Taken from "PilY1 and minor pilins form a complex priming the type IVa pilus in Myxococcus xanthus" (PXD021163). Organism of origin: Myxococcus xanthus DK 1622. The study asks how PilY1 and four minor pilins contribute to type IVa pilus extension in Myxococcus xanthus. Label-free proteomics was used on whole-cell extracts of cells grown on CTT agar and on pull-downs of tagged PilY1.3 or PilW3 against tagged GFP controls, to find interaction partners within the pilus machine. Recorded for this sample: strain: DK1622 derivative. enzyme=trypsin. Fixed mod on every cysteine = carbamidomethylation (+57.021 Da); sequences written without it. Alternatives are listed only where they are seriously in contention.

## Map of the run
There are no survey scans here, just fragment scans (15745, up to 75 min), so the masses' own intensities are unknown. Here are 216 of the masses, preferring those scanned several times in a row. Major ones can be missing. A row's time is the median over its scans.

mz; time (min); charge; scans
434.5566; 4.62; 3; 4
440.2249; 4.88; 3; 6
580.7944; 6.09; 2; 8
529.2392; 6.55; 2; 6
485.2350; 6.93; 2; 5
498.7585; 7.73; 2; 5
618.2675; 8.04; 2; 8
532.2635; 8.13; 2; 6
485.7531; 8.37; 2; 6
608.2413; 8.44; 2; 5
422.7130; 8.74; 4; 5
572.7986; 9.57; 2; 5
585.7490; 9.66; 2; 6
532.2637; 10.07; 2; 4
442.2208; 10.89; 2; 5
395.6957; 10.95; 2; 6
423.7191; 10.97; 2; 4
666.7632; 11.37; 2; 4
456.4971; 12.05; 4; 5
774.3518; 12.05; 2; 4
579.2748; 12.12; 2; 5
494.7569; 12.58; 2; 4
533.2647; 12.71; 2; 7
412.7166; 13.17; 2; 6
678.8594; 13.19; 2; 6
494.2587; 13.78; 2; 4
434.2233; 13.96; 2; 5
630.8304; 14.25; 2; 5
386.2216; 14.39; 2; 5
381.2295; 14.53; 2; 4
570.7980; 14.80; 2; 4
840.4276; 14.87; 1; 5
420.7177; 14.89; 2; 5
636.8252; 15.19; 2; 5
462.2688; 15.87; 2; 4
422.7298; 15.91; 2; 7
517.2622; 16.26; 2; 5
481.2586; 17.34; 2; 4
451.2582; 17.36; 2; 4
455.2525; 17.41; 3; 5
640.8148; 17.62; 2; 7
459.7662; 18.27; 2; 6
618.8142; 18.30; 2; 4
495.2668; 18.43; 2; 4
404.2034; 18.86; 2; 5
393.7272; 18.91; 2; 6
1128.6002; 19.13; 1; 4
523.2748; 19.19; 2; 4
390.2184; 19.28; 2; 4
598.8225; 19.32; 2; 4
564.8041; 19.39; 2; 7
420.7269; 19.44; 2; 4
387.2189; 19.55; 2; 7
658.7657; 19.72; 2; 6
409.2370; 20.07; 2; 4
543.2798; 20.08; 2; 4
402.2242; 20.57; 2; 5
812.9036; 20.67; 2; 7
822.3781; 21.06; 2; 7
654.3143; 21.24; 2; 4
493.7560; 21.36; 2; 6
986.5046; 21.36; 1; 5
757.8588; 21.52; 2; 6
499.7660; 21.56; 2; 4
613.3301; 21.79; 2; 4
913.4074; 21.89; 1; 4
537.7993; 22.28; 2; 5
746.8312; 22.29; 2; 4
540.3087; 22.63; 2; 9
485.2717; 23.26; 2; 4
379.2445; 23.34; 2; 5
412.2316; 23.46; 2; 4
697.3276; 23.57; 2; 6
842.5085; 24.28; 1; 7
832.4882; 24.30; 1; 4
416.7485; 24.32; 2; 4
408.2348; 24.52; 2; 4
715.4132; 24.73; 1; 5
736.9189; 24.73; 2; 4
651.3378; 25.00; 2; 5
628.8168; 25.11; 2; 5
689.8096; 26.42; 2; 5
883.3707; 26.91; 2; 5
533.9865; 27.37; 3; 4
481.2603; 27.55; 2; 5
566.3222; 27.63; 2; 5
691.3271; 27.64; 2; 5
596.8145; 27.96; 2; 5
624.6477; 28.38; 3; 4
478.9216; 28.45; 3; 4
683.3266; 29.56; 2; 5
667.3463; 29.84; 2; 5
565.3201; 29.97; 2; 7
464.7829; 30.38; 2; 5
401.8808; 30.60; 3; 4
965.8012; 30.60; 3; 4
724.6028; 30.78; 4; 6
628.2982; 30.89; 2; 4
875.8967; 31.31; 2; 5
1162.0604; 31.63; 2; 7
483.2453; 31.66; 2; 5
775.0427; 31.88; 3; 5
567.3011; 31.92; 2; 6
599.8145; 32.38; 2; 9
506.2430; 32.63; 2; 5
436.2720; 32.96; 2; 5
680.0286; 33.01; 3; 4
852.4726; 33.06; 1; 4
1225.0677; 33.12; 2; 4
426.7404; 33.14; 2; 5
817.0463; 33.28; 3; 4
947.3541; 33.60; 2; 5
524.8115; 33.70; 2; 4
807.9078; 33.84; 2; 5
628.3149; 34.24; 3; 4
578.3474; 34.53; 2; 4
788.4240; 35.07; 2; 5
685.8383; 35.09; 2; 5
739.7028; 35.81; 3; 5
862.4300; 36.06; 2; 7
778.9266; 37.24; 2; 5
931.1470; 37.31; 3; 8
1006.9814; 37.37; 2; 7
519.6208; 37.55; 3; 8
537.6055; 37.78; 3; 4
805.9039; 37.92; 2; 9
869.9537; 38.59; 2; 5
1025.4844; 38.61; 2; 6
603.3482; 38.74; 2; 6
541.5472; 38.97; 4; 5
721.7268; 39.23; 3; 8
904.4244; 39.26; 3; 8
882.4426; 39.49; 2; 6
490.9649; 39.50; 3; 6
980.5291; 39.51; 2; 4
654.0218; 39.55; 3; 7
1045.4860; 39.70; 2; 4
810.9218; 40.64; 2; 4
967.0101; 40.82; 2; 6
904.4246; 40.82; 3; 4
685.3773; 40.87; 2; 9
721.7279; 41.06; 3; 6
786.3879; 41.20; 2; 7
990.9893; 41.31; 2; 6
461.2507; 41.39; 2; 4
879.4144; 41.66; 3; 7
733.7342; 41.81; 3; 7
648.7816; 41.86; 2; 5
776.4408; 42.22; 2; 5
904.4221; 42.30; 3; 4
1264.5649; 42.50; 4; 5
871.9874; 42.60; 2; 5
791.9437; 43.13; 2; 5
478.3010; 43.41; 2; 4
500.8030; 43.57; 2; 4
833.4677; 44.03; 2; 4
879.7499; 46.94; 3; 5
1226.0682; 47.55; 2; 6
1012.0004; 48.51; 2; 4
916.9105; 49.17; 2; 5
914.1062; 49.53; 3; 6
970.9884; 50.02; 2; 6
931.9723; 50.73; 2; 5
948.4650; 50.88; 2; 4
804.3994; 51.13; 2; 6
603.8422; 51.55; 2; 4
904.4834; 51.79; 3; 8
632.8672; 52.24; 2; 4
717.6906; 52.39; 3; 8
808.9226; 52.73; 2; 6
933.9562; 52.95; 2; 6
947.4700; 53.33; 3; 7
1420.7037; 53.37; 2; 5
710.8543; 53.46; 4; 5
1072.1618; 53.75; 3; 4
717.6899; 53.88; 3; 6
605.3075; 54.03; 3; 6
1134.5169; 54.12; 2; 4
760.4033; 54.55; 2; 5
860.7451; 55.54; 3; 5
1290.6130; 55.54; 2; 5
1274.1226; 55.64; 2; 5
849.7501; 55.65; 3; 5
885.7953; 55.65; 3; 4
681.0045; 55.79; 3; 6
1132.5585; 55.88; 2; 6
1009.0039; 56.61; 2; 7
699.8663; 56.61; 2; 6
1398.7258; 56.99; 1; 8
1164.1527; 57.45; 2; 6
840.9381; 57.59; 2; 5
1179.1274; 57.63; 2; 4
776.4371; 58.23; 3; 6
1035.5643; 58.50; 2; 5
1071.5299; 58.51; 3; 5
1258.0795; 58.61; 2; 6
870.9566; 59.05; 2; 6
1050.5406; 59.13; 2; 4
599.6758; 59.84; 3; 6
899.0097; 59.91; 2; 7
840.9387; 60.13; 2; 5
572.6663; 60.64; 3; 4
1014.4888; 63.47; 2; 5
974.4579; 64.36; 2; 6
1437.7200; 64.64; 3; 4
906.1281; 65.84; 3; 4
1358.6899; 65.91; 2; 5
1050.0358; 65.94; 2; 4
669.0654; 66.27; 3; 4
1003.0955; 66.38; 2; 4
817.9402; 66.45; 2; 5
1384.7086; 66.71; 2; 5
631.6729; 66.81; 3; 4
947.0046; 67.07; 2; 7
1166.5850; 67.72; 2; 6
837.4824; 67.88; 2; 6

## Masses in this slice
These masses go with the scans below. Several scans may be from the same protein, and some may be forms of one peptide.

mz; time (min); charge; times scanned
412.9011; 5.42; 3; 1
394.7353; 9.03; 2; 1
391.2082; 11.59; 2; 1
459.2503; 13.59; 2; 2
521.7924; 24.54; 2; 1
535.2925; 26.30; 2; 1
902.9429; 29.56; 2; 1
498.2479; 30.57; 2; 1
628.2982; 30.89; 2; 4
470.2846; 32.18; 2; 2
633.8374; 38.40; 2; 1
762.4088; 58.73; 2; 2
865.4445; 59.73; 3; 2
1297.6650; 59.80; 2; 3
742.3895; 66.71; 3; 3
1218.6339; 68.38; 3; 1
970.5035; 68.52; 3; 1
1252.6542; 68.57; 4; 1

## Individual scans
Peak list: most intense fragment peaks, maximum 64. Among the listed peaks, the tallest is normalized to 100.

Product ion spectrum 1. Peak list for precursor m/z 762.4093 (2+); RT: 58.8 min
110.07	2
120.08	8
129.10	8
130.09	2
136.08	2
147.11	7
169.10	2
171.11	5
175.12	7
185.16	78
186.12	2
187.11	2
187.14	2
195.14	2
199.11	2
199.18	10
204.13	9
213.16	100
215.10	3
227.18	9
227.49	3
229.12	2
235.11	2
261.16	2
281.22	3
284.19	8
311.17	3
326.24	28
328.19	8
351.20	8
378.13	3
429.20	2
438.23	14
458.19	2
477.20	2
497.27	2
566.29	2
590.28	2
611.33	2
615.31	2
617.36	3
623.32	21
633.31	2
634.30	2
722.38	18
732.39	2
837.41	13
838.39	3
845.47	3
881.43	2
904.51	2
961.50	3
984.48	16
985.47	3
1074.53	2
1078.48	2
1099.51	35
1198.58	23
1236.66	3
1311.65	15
Peak labels: {"147.11": "y1 +K", "204.13": "y2 +G", "351.20": "y3 +F", "438.23": "y4 +S", "566.29": "y5 +Q", "623.32": "y6 +G", "722.38": "y7 +V", "837.41": "y8 +D", "984.48": "y9 +F", "1099.51": "y10 +D", "1198.58": "y11 +V", "213.16": "b2 +VL", "326.24": "b3 +L", "129.10": "y1-H2O", "130.09": "y1-NH3", "186.12": "y2-H2O", "187.11": "y2-NH3", "185.16": "a2", "199.18": "LL-CO internal", "215.10": "VD internal", "227.18": "LL internal", "235.11": "SF internal", "328.19": "LVD internal", "378.13": "DFD internal", "477.20": "VDFD internal", "120.08": "imm F"}
Suggested sequence: VLLVDFDVGQSFGK
Chance of being right: 99%
Source protein: DUF4382 domain-containing protein (MXAN_3691, Q1D645)

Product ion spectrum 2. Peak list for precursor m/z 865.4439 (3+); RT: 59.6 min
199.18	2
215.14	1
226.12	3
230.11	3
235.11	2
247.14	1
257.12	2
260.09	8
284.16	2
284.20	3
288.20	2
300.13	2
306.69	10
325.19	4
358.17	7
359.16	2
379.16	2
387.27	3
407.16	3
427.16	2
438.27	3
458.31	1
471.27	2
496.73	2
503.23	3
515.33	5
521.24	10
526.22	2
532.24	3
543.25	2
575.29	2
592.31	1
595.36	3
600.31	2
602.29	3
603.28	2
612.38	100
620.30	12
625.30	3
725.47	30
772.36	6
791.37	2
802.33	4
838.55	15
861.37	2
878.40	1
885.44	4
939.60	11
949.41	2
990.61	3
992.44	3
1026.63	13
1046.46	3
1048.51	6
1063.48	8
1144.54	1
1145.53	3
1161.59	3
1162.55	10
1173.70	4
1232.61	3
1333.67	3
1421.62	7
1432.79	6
Peak labels: {"288.20": "y2 +LR", "387.27": "y3 +V", "458.31": "y4 +A", "515.33": "y5 +G", "612.38": "y6 +P", "306.69": "y6 2+", "725.47": "y7 +I", "838.55": "y8 +L", "939.60": "y9 +T", "1026.63": "y10 +S", "1173.70": "y11 +F", "1432.79": "y14 +SGD", "230.11": "b3 +TGA", "358.17": "b4 +Q", "521.24": "b5 +Y", "620.30": "b6 +V", "791.37": "b8 +GN", "878.40": "b9 +S", "992.44": "b11 +GG", "1063.48": "b12 +A", "1162.55": "b13 +V", "1421.62": "b16 +SGD", "595.36": "y6-NH3", "503.23": "b5-H2O", "602.29": "b6-H2O", "603.28": "b6-NH3", "861.37": "b9-NH3", "1046.46": "b12-NH3", "1144.54": "b13-H2O", "1145.53": "b13-NH3", "592.31": "a6", "215.14": "TL internal", "226.12": "PGA internal", "235.11": "FS internal", "257.12": "GAQ internal", "260.09": "SGD internal", "284.20": "AVL internal", "325.19": "PGAV internal", "359.16": "VSGD internal", "407.16": "SGDF internal", "438.27": "PGAVL internal"}
Suggested sequence: TGAQYVGNSGGAVSGDFSTLIPGAVLR
Chance of being right: 99%
Source protein: Adventurous gliding motility protein CglE (MXAN_4866, Q1D2U9)

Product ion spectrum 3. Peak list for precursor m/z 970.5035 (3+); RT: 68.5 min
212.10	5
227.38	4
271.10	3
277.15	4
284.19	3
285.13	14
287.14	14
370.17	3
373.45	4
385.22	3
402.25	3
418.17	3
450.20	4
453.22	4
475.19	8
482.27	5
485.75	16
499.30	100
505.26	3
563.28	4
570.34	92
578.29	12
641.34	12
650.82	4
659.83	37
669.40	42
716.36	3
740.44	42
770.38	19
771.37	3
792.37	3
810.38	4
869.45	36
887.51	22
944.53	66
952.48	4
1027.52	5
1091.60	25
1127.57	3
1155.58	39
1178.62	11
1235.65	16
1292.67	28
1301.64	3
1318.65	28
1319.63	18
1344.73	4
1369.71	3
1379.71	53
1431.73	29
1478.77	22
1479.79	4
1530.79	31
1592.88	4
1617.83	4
Peak labels: {"402.25": "y3 +NIR", "499.30": "y4 +P", "570.34": "y5 +A", "669.40": "y6 +V", "740.44": "y7 +A", "887.51": "y8 +F", "944.53": "y9 +G", "1091.60": "y10 +F", "1178.62": "y11 +S", "1235.65": "y12 +G", "1292.67": "y13 +G", "1379.71": "y14 +S", "1478.77": "y15 +V", "285.13": "b2 +HF", "641.34": "b6", "770.38": "b7 +E", "869.45": "b8 +V", "485.75": "b9 2+ +T", "1027.52": "b10 +G", "1155.58": "b11 +Q", "578.29": "b11 2+", "1318.65": "b12 +Y", "659.83": "b12 2+", "1431.73": "b13 +L", "716.36": "b13 2+", "1530.79": "b14 +V", "1617.83": "b15 +S", "385.22": "y3-NH3", "482.27": "y4-NH3", "277.15": "y5-NH3 2+", "453.22": "b4-H2O", "952.48": "b9-H2O", "505.26": "b10-H2O 2+", "650.82": "b12-H2O 2+", "212.10": "PN internal", "287.14": "TGQ internal", "450.20": "TGQY internal"}
Suggested sequence: HFSVGLEVTGQYLVSGGSFGFAVAPNIR
Chance of being right: 99%
Source protein: Adventurous gliding motility protein CglE (MXAN_4866, Q1D2U9)

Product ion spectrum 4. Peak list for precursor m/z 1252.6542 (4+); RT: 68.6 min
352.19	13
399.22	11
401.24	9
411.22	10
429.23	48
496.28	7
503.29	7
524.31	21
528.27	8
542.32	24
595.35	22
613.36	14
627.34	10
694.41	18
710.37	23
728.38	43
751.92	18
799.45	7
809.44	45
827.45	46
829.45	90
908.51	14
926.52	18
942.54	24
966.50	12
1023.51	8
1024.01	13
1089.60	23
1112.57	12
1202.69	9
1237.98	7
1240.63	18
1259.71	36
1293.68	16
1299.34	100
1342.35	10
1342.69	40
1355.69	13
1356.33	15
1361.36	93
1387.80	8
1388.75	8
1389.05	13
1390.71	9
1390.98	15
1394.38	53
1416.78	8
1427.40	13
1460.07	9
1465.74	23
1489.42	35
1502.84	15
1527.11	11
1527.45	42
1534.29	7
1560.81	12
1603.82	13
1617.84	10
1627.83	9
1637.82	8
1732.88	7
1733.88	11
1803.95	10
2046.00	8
Peak labels: none made
Suggested sequence: unidentified

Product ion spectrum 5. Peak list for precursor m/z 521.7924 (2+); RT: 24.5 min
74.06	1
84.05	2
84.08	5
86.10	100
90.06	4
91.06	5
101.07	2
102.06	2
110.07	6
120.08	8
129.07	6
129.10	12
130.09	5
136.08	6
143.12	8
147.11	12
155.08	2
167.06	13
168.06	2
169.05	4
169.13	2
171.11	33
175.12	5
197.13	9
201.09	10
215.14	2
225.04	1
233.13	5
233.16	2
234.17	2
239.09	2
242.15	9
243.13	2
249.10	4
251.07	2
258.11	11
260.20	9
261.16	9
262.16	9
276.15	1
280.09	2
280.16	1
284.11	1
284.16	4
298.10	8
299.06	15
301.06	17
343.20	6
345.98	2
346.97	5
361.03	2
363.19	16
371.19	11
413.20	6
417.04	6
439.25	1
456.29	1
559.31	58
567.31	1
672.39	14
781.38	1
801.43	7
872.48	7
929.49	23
Peak labels: {"147.11": "y1 +K", "276.15": "y2 +E", "363.19": "y3 +S", "559.31": "y5 +PV", "280.16": "y5 2+", "672.39": "y6 +I", "801.43": "y7 +E", "872.48": "y8 +A", "929.49": "y9 +G", "171.11": "b2 +LG", "242.15": "b3 +A", "371.19": "b4 +E", "129.10": "y1-H2O", "130.09": "y1-NH3", "143.12": "a2", "343.20": "a4", "101.07": "GA-CO internal", "129.07": "GA internal", "169.13": "PV-CO internal", "197.13": "PV internal", "201.09": "AE internal", "215.14": "EI-CO internal", "243.13": "EI internal", "258.11": "GAE internal", "284.16": "PVS internal", "413.20": "PVSE internal", "439.25": "EIPV internal", "84.05": "imm E-H2O", "84.08": "imm K-NH3", "86.10": "imm L/I", "102.06": "imm E"}
Suggested sequence: LGAEIPVSEK
Chance of being right: 99%
Source protein: Uncharacterized protein (MXAN_1353, Q1DCL3)

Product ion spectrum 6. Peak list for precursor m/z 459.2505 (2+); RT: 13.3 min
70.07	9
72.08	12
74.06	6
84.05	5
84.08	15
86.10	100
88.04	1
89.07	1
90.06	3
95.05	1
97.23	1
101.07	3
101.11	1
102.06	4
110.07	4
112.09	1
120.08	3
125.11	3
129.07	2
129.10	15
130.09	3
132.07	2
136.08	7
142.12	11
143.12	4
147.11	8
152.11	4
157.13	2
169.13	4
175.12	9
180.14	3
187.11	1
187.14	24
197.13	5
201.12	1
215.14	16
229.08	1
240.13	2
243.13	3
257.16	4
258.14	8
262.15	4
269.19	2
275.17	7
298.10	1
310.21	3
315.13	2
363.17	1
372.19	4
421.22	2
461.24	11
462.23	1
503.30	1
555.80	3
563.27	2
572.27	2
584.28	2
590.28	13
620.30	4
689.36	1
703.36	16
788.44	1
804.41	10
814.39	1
Peak labels: {"147.11": "y1 +K", "275.17": "y2 +Q", "461.24": "y4 +GE", "590.28": "y5 +E", "703.36": "y6 +I", "804.41": "y7 +T", "215.14": "b2 +LT", "129.10": "y1-H2O", "130.09": "y1-NH3", "257.16": "y2-H2O", "258.14": "y2-NH3", "572.27": "y5-H2O", "197.13": "b2-H2O", "310.21": "b3-H2O", "187.14": "a2", "243.13": "IE internal", "315.13": "GEQ internal", "74.06": "imm T", "84.05": "imm E-H2O", "84.08": "imm K-NH3", "86.10": "imm L/I", "101.07": "imm Q", "101.11": "imm K", "102.06": "imm E"}
Suggested sequence: LTIEGEQK
Chance of being right: 99%
Source protein: DUF4382 domain-containing protein (MXAN_3691, Q1D645)

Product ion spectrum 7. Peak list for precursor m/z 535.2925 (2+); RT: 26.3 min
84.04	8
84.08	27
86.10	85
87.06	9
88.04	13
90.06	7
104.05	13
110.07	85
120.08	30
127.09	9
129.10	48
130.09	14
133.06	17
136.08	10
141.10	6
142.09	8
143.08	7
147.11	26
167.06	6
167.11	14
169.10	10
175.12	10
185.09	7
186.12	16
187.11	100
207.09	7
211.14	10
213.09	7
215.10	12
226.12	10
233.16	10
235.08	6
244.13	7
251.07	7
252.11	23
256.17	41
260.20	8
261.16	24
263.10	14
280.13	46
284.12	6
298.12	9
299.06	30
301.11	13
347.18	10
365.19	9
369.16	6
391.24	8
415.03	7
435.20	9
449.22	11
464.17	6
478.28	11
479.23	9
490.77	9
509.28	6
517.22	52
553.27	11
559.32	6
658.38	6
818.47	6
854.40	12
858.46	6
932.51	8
Peak labels: {"147.11": "y1 +K", "261.16": "y2 +N", "479.23": "y4 +SM", "818.47": "y7 +LLL", "932.51": "y8 +N", "252.11": "b2 +HN", "365.19": "b3 +L", "478.28": "b4 +L", "129.10": "y1-H2O", "130.09": "y1-NH3", "244.13": "y2-NH3", "235.08": "b2-NH3", "347.18": "b3-H2O", "84.08": "imm K-NH3", "86.10": "imm L/I", "87.06": "imm N", "104.05": "imm M", "110.07": "imm H"}
Suggested sequence: HNLLLSMNK
Chance of being right: 99%
Source protein: NADH-quinone oxidoreductase subunit B (nuoB, Q1D8S3)

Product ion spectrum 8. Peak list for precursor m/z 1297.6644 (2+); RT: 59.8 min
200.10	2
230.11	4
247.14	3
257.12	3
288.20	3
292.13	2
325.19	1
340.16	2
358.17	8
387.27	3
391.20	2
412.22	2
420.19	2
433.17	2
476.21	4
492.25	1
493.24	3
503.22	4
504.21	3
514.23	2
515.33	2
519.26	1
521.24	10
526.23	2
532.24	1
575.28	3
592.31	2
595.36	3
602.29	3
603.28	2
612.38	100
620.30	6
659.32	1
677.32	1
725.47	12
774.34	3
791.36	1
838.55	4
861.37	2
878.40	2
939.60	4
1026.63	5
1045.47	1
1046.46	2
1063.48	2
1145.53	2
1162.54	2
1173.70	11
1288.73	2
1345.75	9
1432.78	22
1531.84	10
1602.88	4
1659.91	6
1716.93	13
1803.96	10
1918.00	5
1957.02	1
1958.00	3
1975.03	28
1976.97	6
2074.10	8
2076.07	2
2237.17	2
Same neutral mass as scan 2, in a different charge state and at about the same time. Recurring here: that scan's y5, y6, y7, y8, y9, y10, y11 and y14.
Peak labels: {"288.20": "y2 +LR", "387.27": "y3 +V", "515.33": "y5 +GA", "612.38": "y6 +P", "725.47": "y7 +I", "838.55": "y8 +L", "939.60": "y9 +T", "1026.63": "y10 +S", "1173.70": "y11 +F", "1288.73": "y12 +D", "1345.75": "y13 +G", "1432.78": "y14 +S", "1531.84": "y15 +V", "1602.88": "y16 +A", "1659.91": "y17 +G", "1716.93": "y18 +G", "1803.96": "y19 +S", "1918.00": "y20 +N", "1975.03": "y21 +G", "2074.10": "y22 +V", "2237.17": "y23 +Y", "230.11": "b3 +TGA", "358.17": "b4 +Q", "521.24": "b5 +Y", "620.30": "b6 +V", "677.32": "b7 +G", "791.36": "b8 +N", "878.40": "b9 +S", "1063.48": "b12 +GGA", "1162.54": "b13 +V", "595.36": "y6-NH3", "1957.02": "y21-H2O", "1958.00": "y21-NH3", "340.16": "b4-H2O", "503.22": "b5-H2O", "504.21": "b5-NH3", "602.29": "b6-H2O", "603.28": "b6-NH3", "659.32": "b7-H2O", "774.34": "b8-NH3", "861.37": "b9-NH3", "1045.47": "b12-H2O", "1046.46": "b12-NH3", "1145.53": "b13-NH3", "493.24": "a5", "592.31": "a6", "200.10": "AQ internal", "257.12": "GAQ internal", "292.13": "QY internal", "325.19": "PGAV internal", "391.20": "QYV internal", "420.19": "GAQY internal"}
Suggested sequence: TGAQYVGNSGGAVSGDFSTLIPGAVLR
Chance of being right: 99%
Source protein: Adventurous gliding motility protein CglE (MXAN_4866, Q1D2U9)

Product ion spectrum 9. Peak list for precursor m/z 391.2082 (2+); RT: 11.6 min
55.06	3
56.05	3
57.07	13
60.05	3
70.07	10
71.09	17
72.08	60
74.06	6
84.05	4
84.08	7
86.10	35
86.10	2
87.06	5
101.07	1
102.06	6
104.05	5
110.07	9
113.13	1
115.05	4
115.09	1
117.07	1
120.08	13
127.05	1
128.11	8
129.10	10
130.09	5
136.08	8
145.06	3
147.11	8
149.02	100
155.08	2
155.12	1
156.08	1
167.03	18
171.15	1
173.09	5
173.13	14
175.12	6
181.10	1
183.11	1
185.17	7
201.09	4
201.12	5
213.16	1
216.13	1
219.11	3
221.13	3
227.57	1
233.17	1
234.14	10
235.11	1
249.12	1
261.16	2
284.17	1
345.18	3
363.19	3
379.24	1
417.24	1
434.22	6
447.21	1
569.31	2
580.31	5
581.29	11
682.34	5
Peak labels: {"147.11": "y1 +K", "234.14": "y2 +S", "363.19": "y3 +E", "434.22": "y4 +A", "581.29": "y5 +F", "682.34": "y6 +T", "201.12": "b2 +VT", "129.10": "y1-H2O", "130.09": "y1-NH3", "216.13": "y2-H2O", "345.18": "y3-H2O", "183.11": "b2-H2O", "173.13": "a2", "60.05": "imm S", "72.08": "imm V", "74.06": "imm T", "84.05": "imm E-H2O", "84.08": "imm K-NH3", "102.06": "imm E", "120.08": "imm F"}
Suggested sequence: VTFAESK
Chance of being right: 90%

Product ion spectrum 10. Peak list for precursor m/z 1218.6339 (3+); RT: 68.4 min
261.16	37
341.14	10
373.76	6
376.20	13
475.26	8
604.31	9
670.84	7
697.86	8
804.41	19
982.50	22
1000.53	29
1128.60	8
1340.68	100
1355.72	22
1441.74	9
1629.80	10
Peak labels: {"376.20": "y4", "475.26": "y5 +V", "604.31": "y6 +E", "804.41": "y8 +TV", "1000.53": "y10 +PV", "1128.60": "y11 +Q", "1340.68": "y13 +PD", "670.84": "y13 2+", "1441.74": "y14 +T", "1629.80": "y16 +ST", "261.16": "b2 +FL", "1355.72": "b12", "341.14": "PDQ internal"}
Suggested sequence: FLIPGTFTVHLEPPAFVSASTTPDQPVTVEVGSGR
Chance of being right: 90%
Source protein: DUF4382 domain-containing protein (MXAN_3691, Q1D645)

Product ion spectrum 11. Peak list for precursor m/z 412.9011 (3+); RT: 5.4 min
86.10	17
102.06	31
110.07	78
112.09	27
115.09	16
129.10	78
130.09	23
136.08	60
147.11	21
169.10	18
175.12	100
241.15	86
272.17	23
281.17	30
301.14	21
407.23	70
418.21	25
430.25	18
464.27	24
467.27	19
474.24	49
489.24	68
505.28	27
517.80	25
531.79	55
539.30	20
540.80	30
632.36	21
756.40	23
Peak labels: {"175.12": "y1 +R", "418.21": "y4 +GGE", "489.24": "y5 +A", "756.40": "y8 +PAV", "505.28": "y10 2+ +PR", "540.80": "y11 2+ +A", "241.15": "b4 2+", "467.27": "b10 2+", "531.79": "b11 2+ +E", "464.27": "b4-NH3", "281.17": "b5-NH3 2+", "632.36": "b6-NH3", "430.25": "b9-NH3 2+", "407.23": "precursor-NH3 3+", "169.10": "AP internal", "102.06": "imm E", "112.09": "imm R-NH3"}
Suggested sequence: RAPRPAVAGGER
Chance of being right: 99%
Source protein: Membrane protein (MXAN_1549, Q1DC22)

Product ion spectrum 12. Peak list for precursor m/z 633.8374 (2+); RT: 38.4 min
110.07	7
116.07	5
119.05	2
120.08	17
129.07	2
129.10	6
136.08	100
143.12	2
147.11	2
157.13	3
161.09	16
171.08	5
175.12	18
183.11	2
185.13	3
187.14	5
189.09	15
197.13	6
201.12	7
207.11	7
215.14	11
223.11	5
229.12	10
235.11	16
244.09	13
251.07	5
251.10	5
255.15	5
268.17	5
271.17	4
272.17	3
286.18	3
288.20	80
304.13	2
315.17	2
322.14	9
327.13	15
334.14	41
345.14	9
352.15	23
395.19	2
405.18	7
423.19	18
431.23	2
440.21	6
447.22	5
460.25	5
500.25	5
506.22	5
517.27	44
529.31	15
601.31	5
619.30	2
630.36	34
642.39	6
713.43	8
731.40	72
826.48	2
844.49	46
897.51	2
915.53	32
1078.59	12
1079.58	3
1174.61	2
Peak labels: {"175.12": "y1 +R", "288.20": "y2 +I", "460.25": "y4 +GD", "517.27": "y5 +G", "630.36": "y6 +I", "731.40": "y7 +T", "844.49": "y8 +L", "915.53": "y9 +A", "1078.59": "y10 +Y", "189.09": "b2 +TS", "352.15": "b3 +Y", "423.19": "b4 +A", "271.17": "y2-NH3", "500.25": "y5-NH3", "826.48": "y8-H2O", "897.51": "y9-H2O", "171.08": "b2-H2O", "334.14": "b3-H2O", "405.18": "b4-H2O", "619.30": "b6-H2O", "161.09": "a2", "395.19": "a4", "157.13": "AL-CO internal", "185.13": "AL internal", "187.14": "LT-CO internal", "197.13": "LT-H2O internal", "201.12": "DI-CO internal", "207.11": "YA-CO internal", "215.14": "LT internal", "223.11": "SY-CO internal", "229.12": "DI internal", "235.11": "YA internal", "251.10": "SY internal", "268.17": "ALT-H2O internal", "286.18": "ALT internal", "304.13": "SYA-H2O internal", "322.14": "SYA internal", "136.08": "imm Y"}
Suggested sequence: TSYALTIGGDIR
Chance of being right: 99%
Source protein: Uncharacterized protein (MXAN_1353, Q1DCL3)

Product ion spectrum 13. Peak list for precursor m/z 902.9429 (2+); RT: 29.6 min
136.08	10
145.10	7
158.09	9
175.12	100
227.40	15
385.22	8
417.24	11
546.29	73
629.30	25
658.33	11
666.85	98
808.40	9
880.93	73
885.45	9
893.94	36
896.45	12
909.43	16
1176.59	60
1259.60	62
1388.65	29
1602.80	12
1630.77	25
Peak labels: {"175.12": "y1 +R", "417.24": "y3 +IE", "546.29": "y4 +E", "909.43": "y7 +TFD", "1176.59": "y10 +PAV", "666.85": "y11 2+ +R", "629.30": "b6", "896.45": "b9 +PAV", "1259.60": "b12 +TFD", "1388.65": "b13 +E", "1630.77": "b15 +IE", "158.09": "y1-NH3", "658.33": "y11-NH3 2+", "145.10": "a2", "893.94": "precursor-H2O 2+"}
Suggested sequence: TAQGDRPAVTFDEIER
Chance of being right: 90%
Source protein: Adventurous gliding motility protein CglE (MXAN_4866, Q1D2U9)

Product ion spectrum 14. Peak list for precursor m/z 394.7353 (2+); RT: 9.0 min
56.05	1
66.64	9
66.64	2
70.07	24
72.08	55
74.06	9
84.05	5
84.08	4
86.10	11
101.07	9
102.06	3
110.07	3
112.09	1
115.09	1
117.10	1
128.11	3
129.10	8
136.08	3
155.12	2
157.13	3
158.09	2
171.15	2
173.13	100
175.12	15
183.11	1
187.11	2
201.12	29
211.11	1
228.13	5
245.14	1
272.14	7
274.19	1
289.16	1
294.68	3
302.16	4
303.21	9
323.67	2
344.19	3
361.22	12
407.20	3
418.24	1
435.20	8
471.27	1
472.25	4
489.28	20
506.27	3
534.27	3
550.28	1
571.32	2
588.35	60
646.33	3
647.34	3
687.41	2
Peak labels: {"175.12": "y1 +R", "274.19": "y2 +V", "361.22": "y3 +S", "489.28": "y4 +Q", "245.14": "y4 2+", "588.35": "y5 +V", "294.68": "y5 2+", "687.41": "y6 +V", "201.12": "b2 +TV", "158.09": "y1-NH3", "344.19": "y3-NH3", "471.27": "y4-H2O", "472.25": "y4-NH3", "571.32": "y5-NH3", "183.11": "b2-H2O", "74.06": "a1", "173.13": "a2", "187.11": "SV internal", "228.13": "VQ internal", "72.08": "imm V", "84.05": "imm Q-NH3", "101.07": "imm Q", "112.09": "imm R-NH3"}
Suggested sequence: TVVQSVR
Chance of being right: 99%
Source protein: Toluene tolerance protein (MXAN_6518, Q1CY82)
Likely also present: RDYVPMDKR (3+, m/z 393.87): b2 272.14, y2 303.21, y3 418.24, b3 435.20, b4 534.27, y5 646.33

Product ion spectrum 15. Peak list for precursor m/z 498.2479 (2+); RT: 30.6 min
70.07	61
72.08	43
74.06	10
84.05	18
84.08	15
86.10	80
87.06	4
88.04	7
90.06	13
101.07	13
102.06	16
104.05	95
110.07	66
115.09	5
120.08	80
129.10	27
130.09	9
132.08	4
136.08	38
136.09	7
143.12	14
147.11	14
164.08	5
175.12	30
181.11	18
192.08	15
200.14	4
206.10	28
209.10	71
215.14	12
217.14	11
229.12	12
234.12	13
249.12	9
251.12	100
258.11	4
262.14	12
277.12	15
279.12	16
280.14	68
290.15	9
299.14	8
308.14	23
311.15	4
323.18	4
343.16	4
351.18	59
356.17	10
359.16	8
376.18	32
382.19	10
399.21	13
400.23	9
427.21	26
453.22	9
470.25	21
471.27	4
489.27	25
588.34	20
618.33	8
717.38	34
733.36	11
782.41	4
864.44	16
Peak labels: {"147.11": "y1 +K", "262.14": "y2 +D", "376.18": "y3 +N", "489.27": "y4 +I", "588.34": "y5 +V", "717.38": "y6 +E", "864.44": "y7 +F", "279.12": "b2 +MF", "129.10": "y1-H2O", "130.09": "y1-NH3", "359.16": "y3-NH3", "251.12": "a2", "229.12": "EV internal", "249.12": "FE-CO internal", "277.12": "FE internal", "343.16": "IND internal", "72.08": "imm V", "84.05": "imm E-H2O", "84.08": "imm K-NH3", "86.10": "imm L/I", "87.06": "imm N", "88.04": "imm D", "102.06": "imm E", "104.05": "imm M", "120.08": "imm F"}
Suggested sequence: MFEVINDK
Chance of being right: 99%
Source protein: STAS domain-containing protein (MXAN_0670, Q1DEI5)

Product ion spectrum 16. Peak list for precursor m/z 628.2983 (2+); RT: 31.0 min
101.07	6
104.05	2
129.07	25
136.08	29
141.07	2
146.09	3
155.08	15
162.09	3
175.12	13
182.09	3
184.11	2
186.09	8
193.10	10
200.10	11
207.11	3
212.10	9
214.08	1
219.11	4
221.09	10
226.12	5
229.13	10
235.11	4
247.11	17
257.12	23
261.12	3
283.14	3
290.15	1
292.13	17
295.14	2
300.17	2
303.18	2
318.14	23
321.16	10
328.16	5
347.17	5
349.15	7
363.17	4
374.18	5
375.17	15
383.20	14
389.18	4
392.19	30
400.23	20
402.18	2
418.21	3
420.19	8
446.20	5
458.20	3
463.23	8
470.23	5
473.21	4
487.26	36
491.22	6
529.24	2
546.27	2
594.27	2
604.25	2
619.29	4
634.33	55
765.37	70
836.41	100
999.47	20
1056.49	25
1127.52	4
Peak labels: {"175.12": "y1 +R", "303.18": "y2 +Q", "400.23": "y3 +P", "487.26": "y4 +S", "634.33": "y5 +F", "765.37": "y6 +M", "836.41": "y7 +A", "999.47": "y8 +Y", "1056.49": "y9 +G", "129.07": "b2 +AG", "200.10": "b3 +A", "257.12": "b4 +G", "420.19": "b5 +Y", "491.22": "b6 +A", "383.20": "y3-NH3", "470.23": "y4-NH3", "374.18": "y6-H2O 2+", "182.09": "b3-H2O", "402.18": "b5-H2O", "473.21": "b6-H2O", "604.25": "b7-H2O", "101.07": "a2", "229.13": "a4", "392.19": "a5", "463.23": "a6", "619.29": "precursor-H2O 2+", "186.09": "GAG internal", "193.10": "GY-CO internal", "207.11": "YA-CO internal", "221.09": "GY internal", "226.12": "PQ internal", "235.11": "YA internal", "292.13": "AGY internal", "349.15": "GAGY internal", "363.17": "AGYA internal", "104.05": "imm M", "136.08": "imm Y"}
Suggested sequence: AGAGYAMFSPQR
Chance of being right: 99%
Source protein: Adventurous gliding motility protein CglE (MXAN_4866, Q1D2U9)

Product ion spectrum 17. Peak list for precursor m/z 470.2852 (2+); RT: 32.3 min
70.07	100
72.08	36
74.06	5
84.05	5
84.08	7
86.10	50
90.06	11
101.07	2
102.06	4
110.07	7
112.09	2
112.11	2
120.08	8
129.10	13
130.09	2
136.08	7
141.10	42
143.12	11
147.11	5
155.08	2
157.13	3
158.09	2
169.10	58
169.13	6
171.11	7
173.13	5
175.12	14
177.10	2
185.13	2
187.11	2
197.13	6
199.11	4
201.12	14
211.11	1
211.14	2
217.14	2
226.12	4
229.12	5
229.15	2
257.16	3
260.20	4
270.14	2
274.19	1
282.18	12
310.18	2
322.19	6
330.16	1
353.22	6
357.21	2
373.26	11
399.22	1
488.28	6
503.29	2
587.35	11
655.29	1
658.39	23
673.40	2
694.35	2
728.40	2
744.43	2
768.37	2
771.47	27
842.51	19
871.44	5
Peak labels: {"175.12": "y1 +R", "274.19": "y2 +V", "373.26": "y3 +V", "488.28": "y4 +D", "587.35": "y5 +V", "658.39": "y6 +A", "771.47": "y7 +L", "842.51": "y8 +A", "169.10": "b2 +PA", "282.18": "b3 +L", "353.22": "b4 +A", "158.09": "y1-NH3", "257.16": "y2-NH3", "141.10": "a2", "143.12": "AV-CO internal", "157.13": "AL-CO internal", "171.11": "AV internal", "185.13": "AL internal", "399.22": "LAVD internal", "70.07": "imm P", "72.08": "imm V", "86.10": "imm L/I", "112.09": "imm R-NH3"}
Suggested sequence: PALAVDVVR
Chance of being right: 90%

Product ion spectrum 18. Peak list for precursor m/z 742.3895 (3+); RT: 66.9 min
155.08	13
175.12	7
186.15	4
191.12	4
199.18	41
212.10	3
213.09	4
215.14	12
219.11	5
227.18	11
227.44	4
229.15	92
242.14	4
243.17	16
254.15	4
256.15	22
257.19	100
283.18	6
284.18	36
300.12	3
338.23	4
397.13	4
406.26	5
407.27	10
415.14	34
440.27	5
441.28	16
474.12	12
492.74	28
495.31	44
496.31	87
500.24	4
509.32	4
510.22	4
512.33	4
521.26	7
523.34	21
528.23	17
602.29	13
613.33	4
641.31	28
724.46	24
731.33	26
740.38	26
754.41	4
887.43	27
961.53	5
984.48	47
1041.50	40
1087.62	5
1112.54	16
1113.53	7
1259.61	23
Peak labels: {"175.12": "y1 +R", "602.29": "y4 +YYT", "731.33": "y5 +E", "887.43": "y7 +GV", "984.48": "y8 +P", "492.74": "y8 2+", "1041.50": "y9 +G", "521.26": "y9 2+", "1112.54": "y10 +A", "1259.61": "y11 +F", "227.18": "b2 +LL", "641.31": "b6", "754.41": "b7 +I", "199.18": "a2", "212.10": "GPG internal", "254.15": "PGV internal", "300.12": "PDS internal", "415.14": "PDSD internal", "528.23": "PDSDI internal"}
Suggested sequence: LLPDSDILVFAGPGVEYYTR
Chance of being right: 99%
Source protein: Adventurous gliding motility protein CglE (MXAN_4866, Q1D2U9)

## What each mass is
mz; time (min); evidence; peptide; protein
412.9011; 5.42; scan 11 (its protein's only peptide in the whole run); RAPRPAVAGGER; Membrane protein (Q1DC22) (rests on one peptide)
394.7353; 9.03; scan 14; TVVQSVR; Toluene tolerance protein (Q1CY82)
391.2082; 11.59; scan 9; VTFAESK; -
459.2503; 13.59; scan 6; LTIEGEQK; DUF4382 domain-containing protein (Q1D645)
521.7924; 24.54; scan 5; LGAEIPVSEK; Uncharacterized protein (Q1DCL3)
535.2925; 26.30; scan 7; HNLLLSMNK; nuoB
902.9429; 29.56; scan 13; TAQGDRPAVTFDEIER; Adventurous gliding motility protein CglE (Q1D2U9)
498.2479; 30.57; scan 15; MFEVINDK; STAS domain-containing protein (Q1DEI5)
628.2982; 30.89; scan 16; AGAGYAMFSPQR; Adventurous gliding motility protein CglE (Q1D2U9)
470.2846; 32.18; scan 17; PALAVDVVR; -
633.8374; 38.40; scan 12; TSYALTIGGDIR; Uncharacterized protein (Q1DCL3)
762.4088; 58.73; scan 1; VLLVDFDVGQSFGK; DUF4382 domain-containing protein (Q1D645)
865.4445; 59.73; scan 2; TGAQYVGNSGGAVSGDFSTLIPGAVLR; Adventurous gliding motility protein CglE (Q1D2U9)
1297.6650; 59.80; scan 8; TGAQYVGNSGGAVSGDFSTLIPGAVLR; Adventurous gliding motility protein CglE (Q1D2U9)
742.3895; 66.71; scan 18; LLPDSDILVFAGPGVEYYTR; Adventurous gliding motility protein CglE (Q1D2U9)
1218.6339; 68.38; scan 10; FLIPGTFTVHLEPPAFVSASTTPDQPVTVEVGSGR; DUF4382 domain-containing protein (Q1D645)
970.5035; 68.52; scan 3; HFSVGLEVTGQYLVSGGSFGFAVAPNIR; Adventurous gliding motility protein CglE (Q1D2U9)
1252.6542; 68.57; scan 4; no label; -

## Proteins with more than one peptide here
- Scans 1, 6 and 10: 3 peptides of DUF4382 domain-containing protein (MXAN_3691, Q1D645). These scans cover residues 204-225 and 306-340 of its 354 residues.
- Scans 2, 3, 8, 13, 16 and 18: 5 peptides of Adventurous gliding motility protein CglE (MXAN_4866, Q1D2U9). These scans cover residues 26-41, 98-124, 145-176 and 179-206 of its 209 residues.
- Scans 5 and 12: 2 peptides of Uncharacterized protein (MXAN_1353, Q1DCL3). These scans cover residues 403-424 of its 444 residues.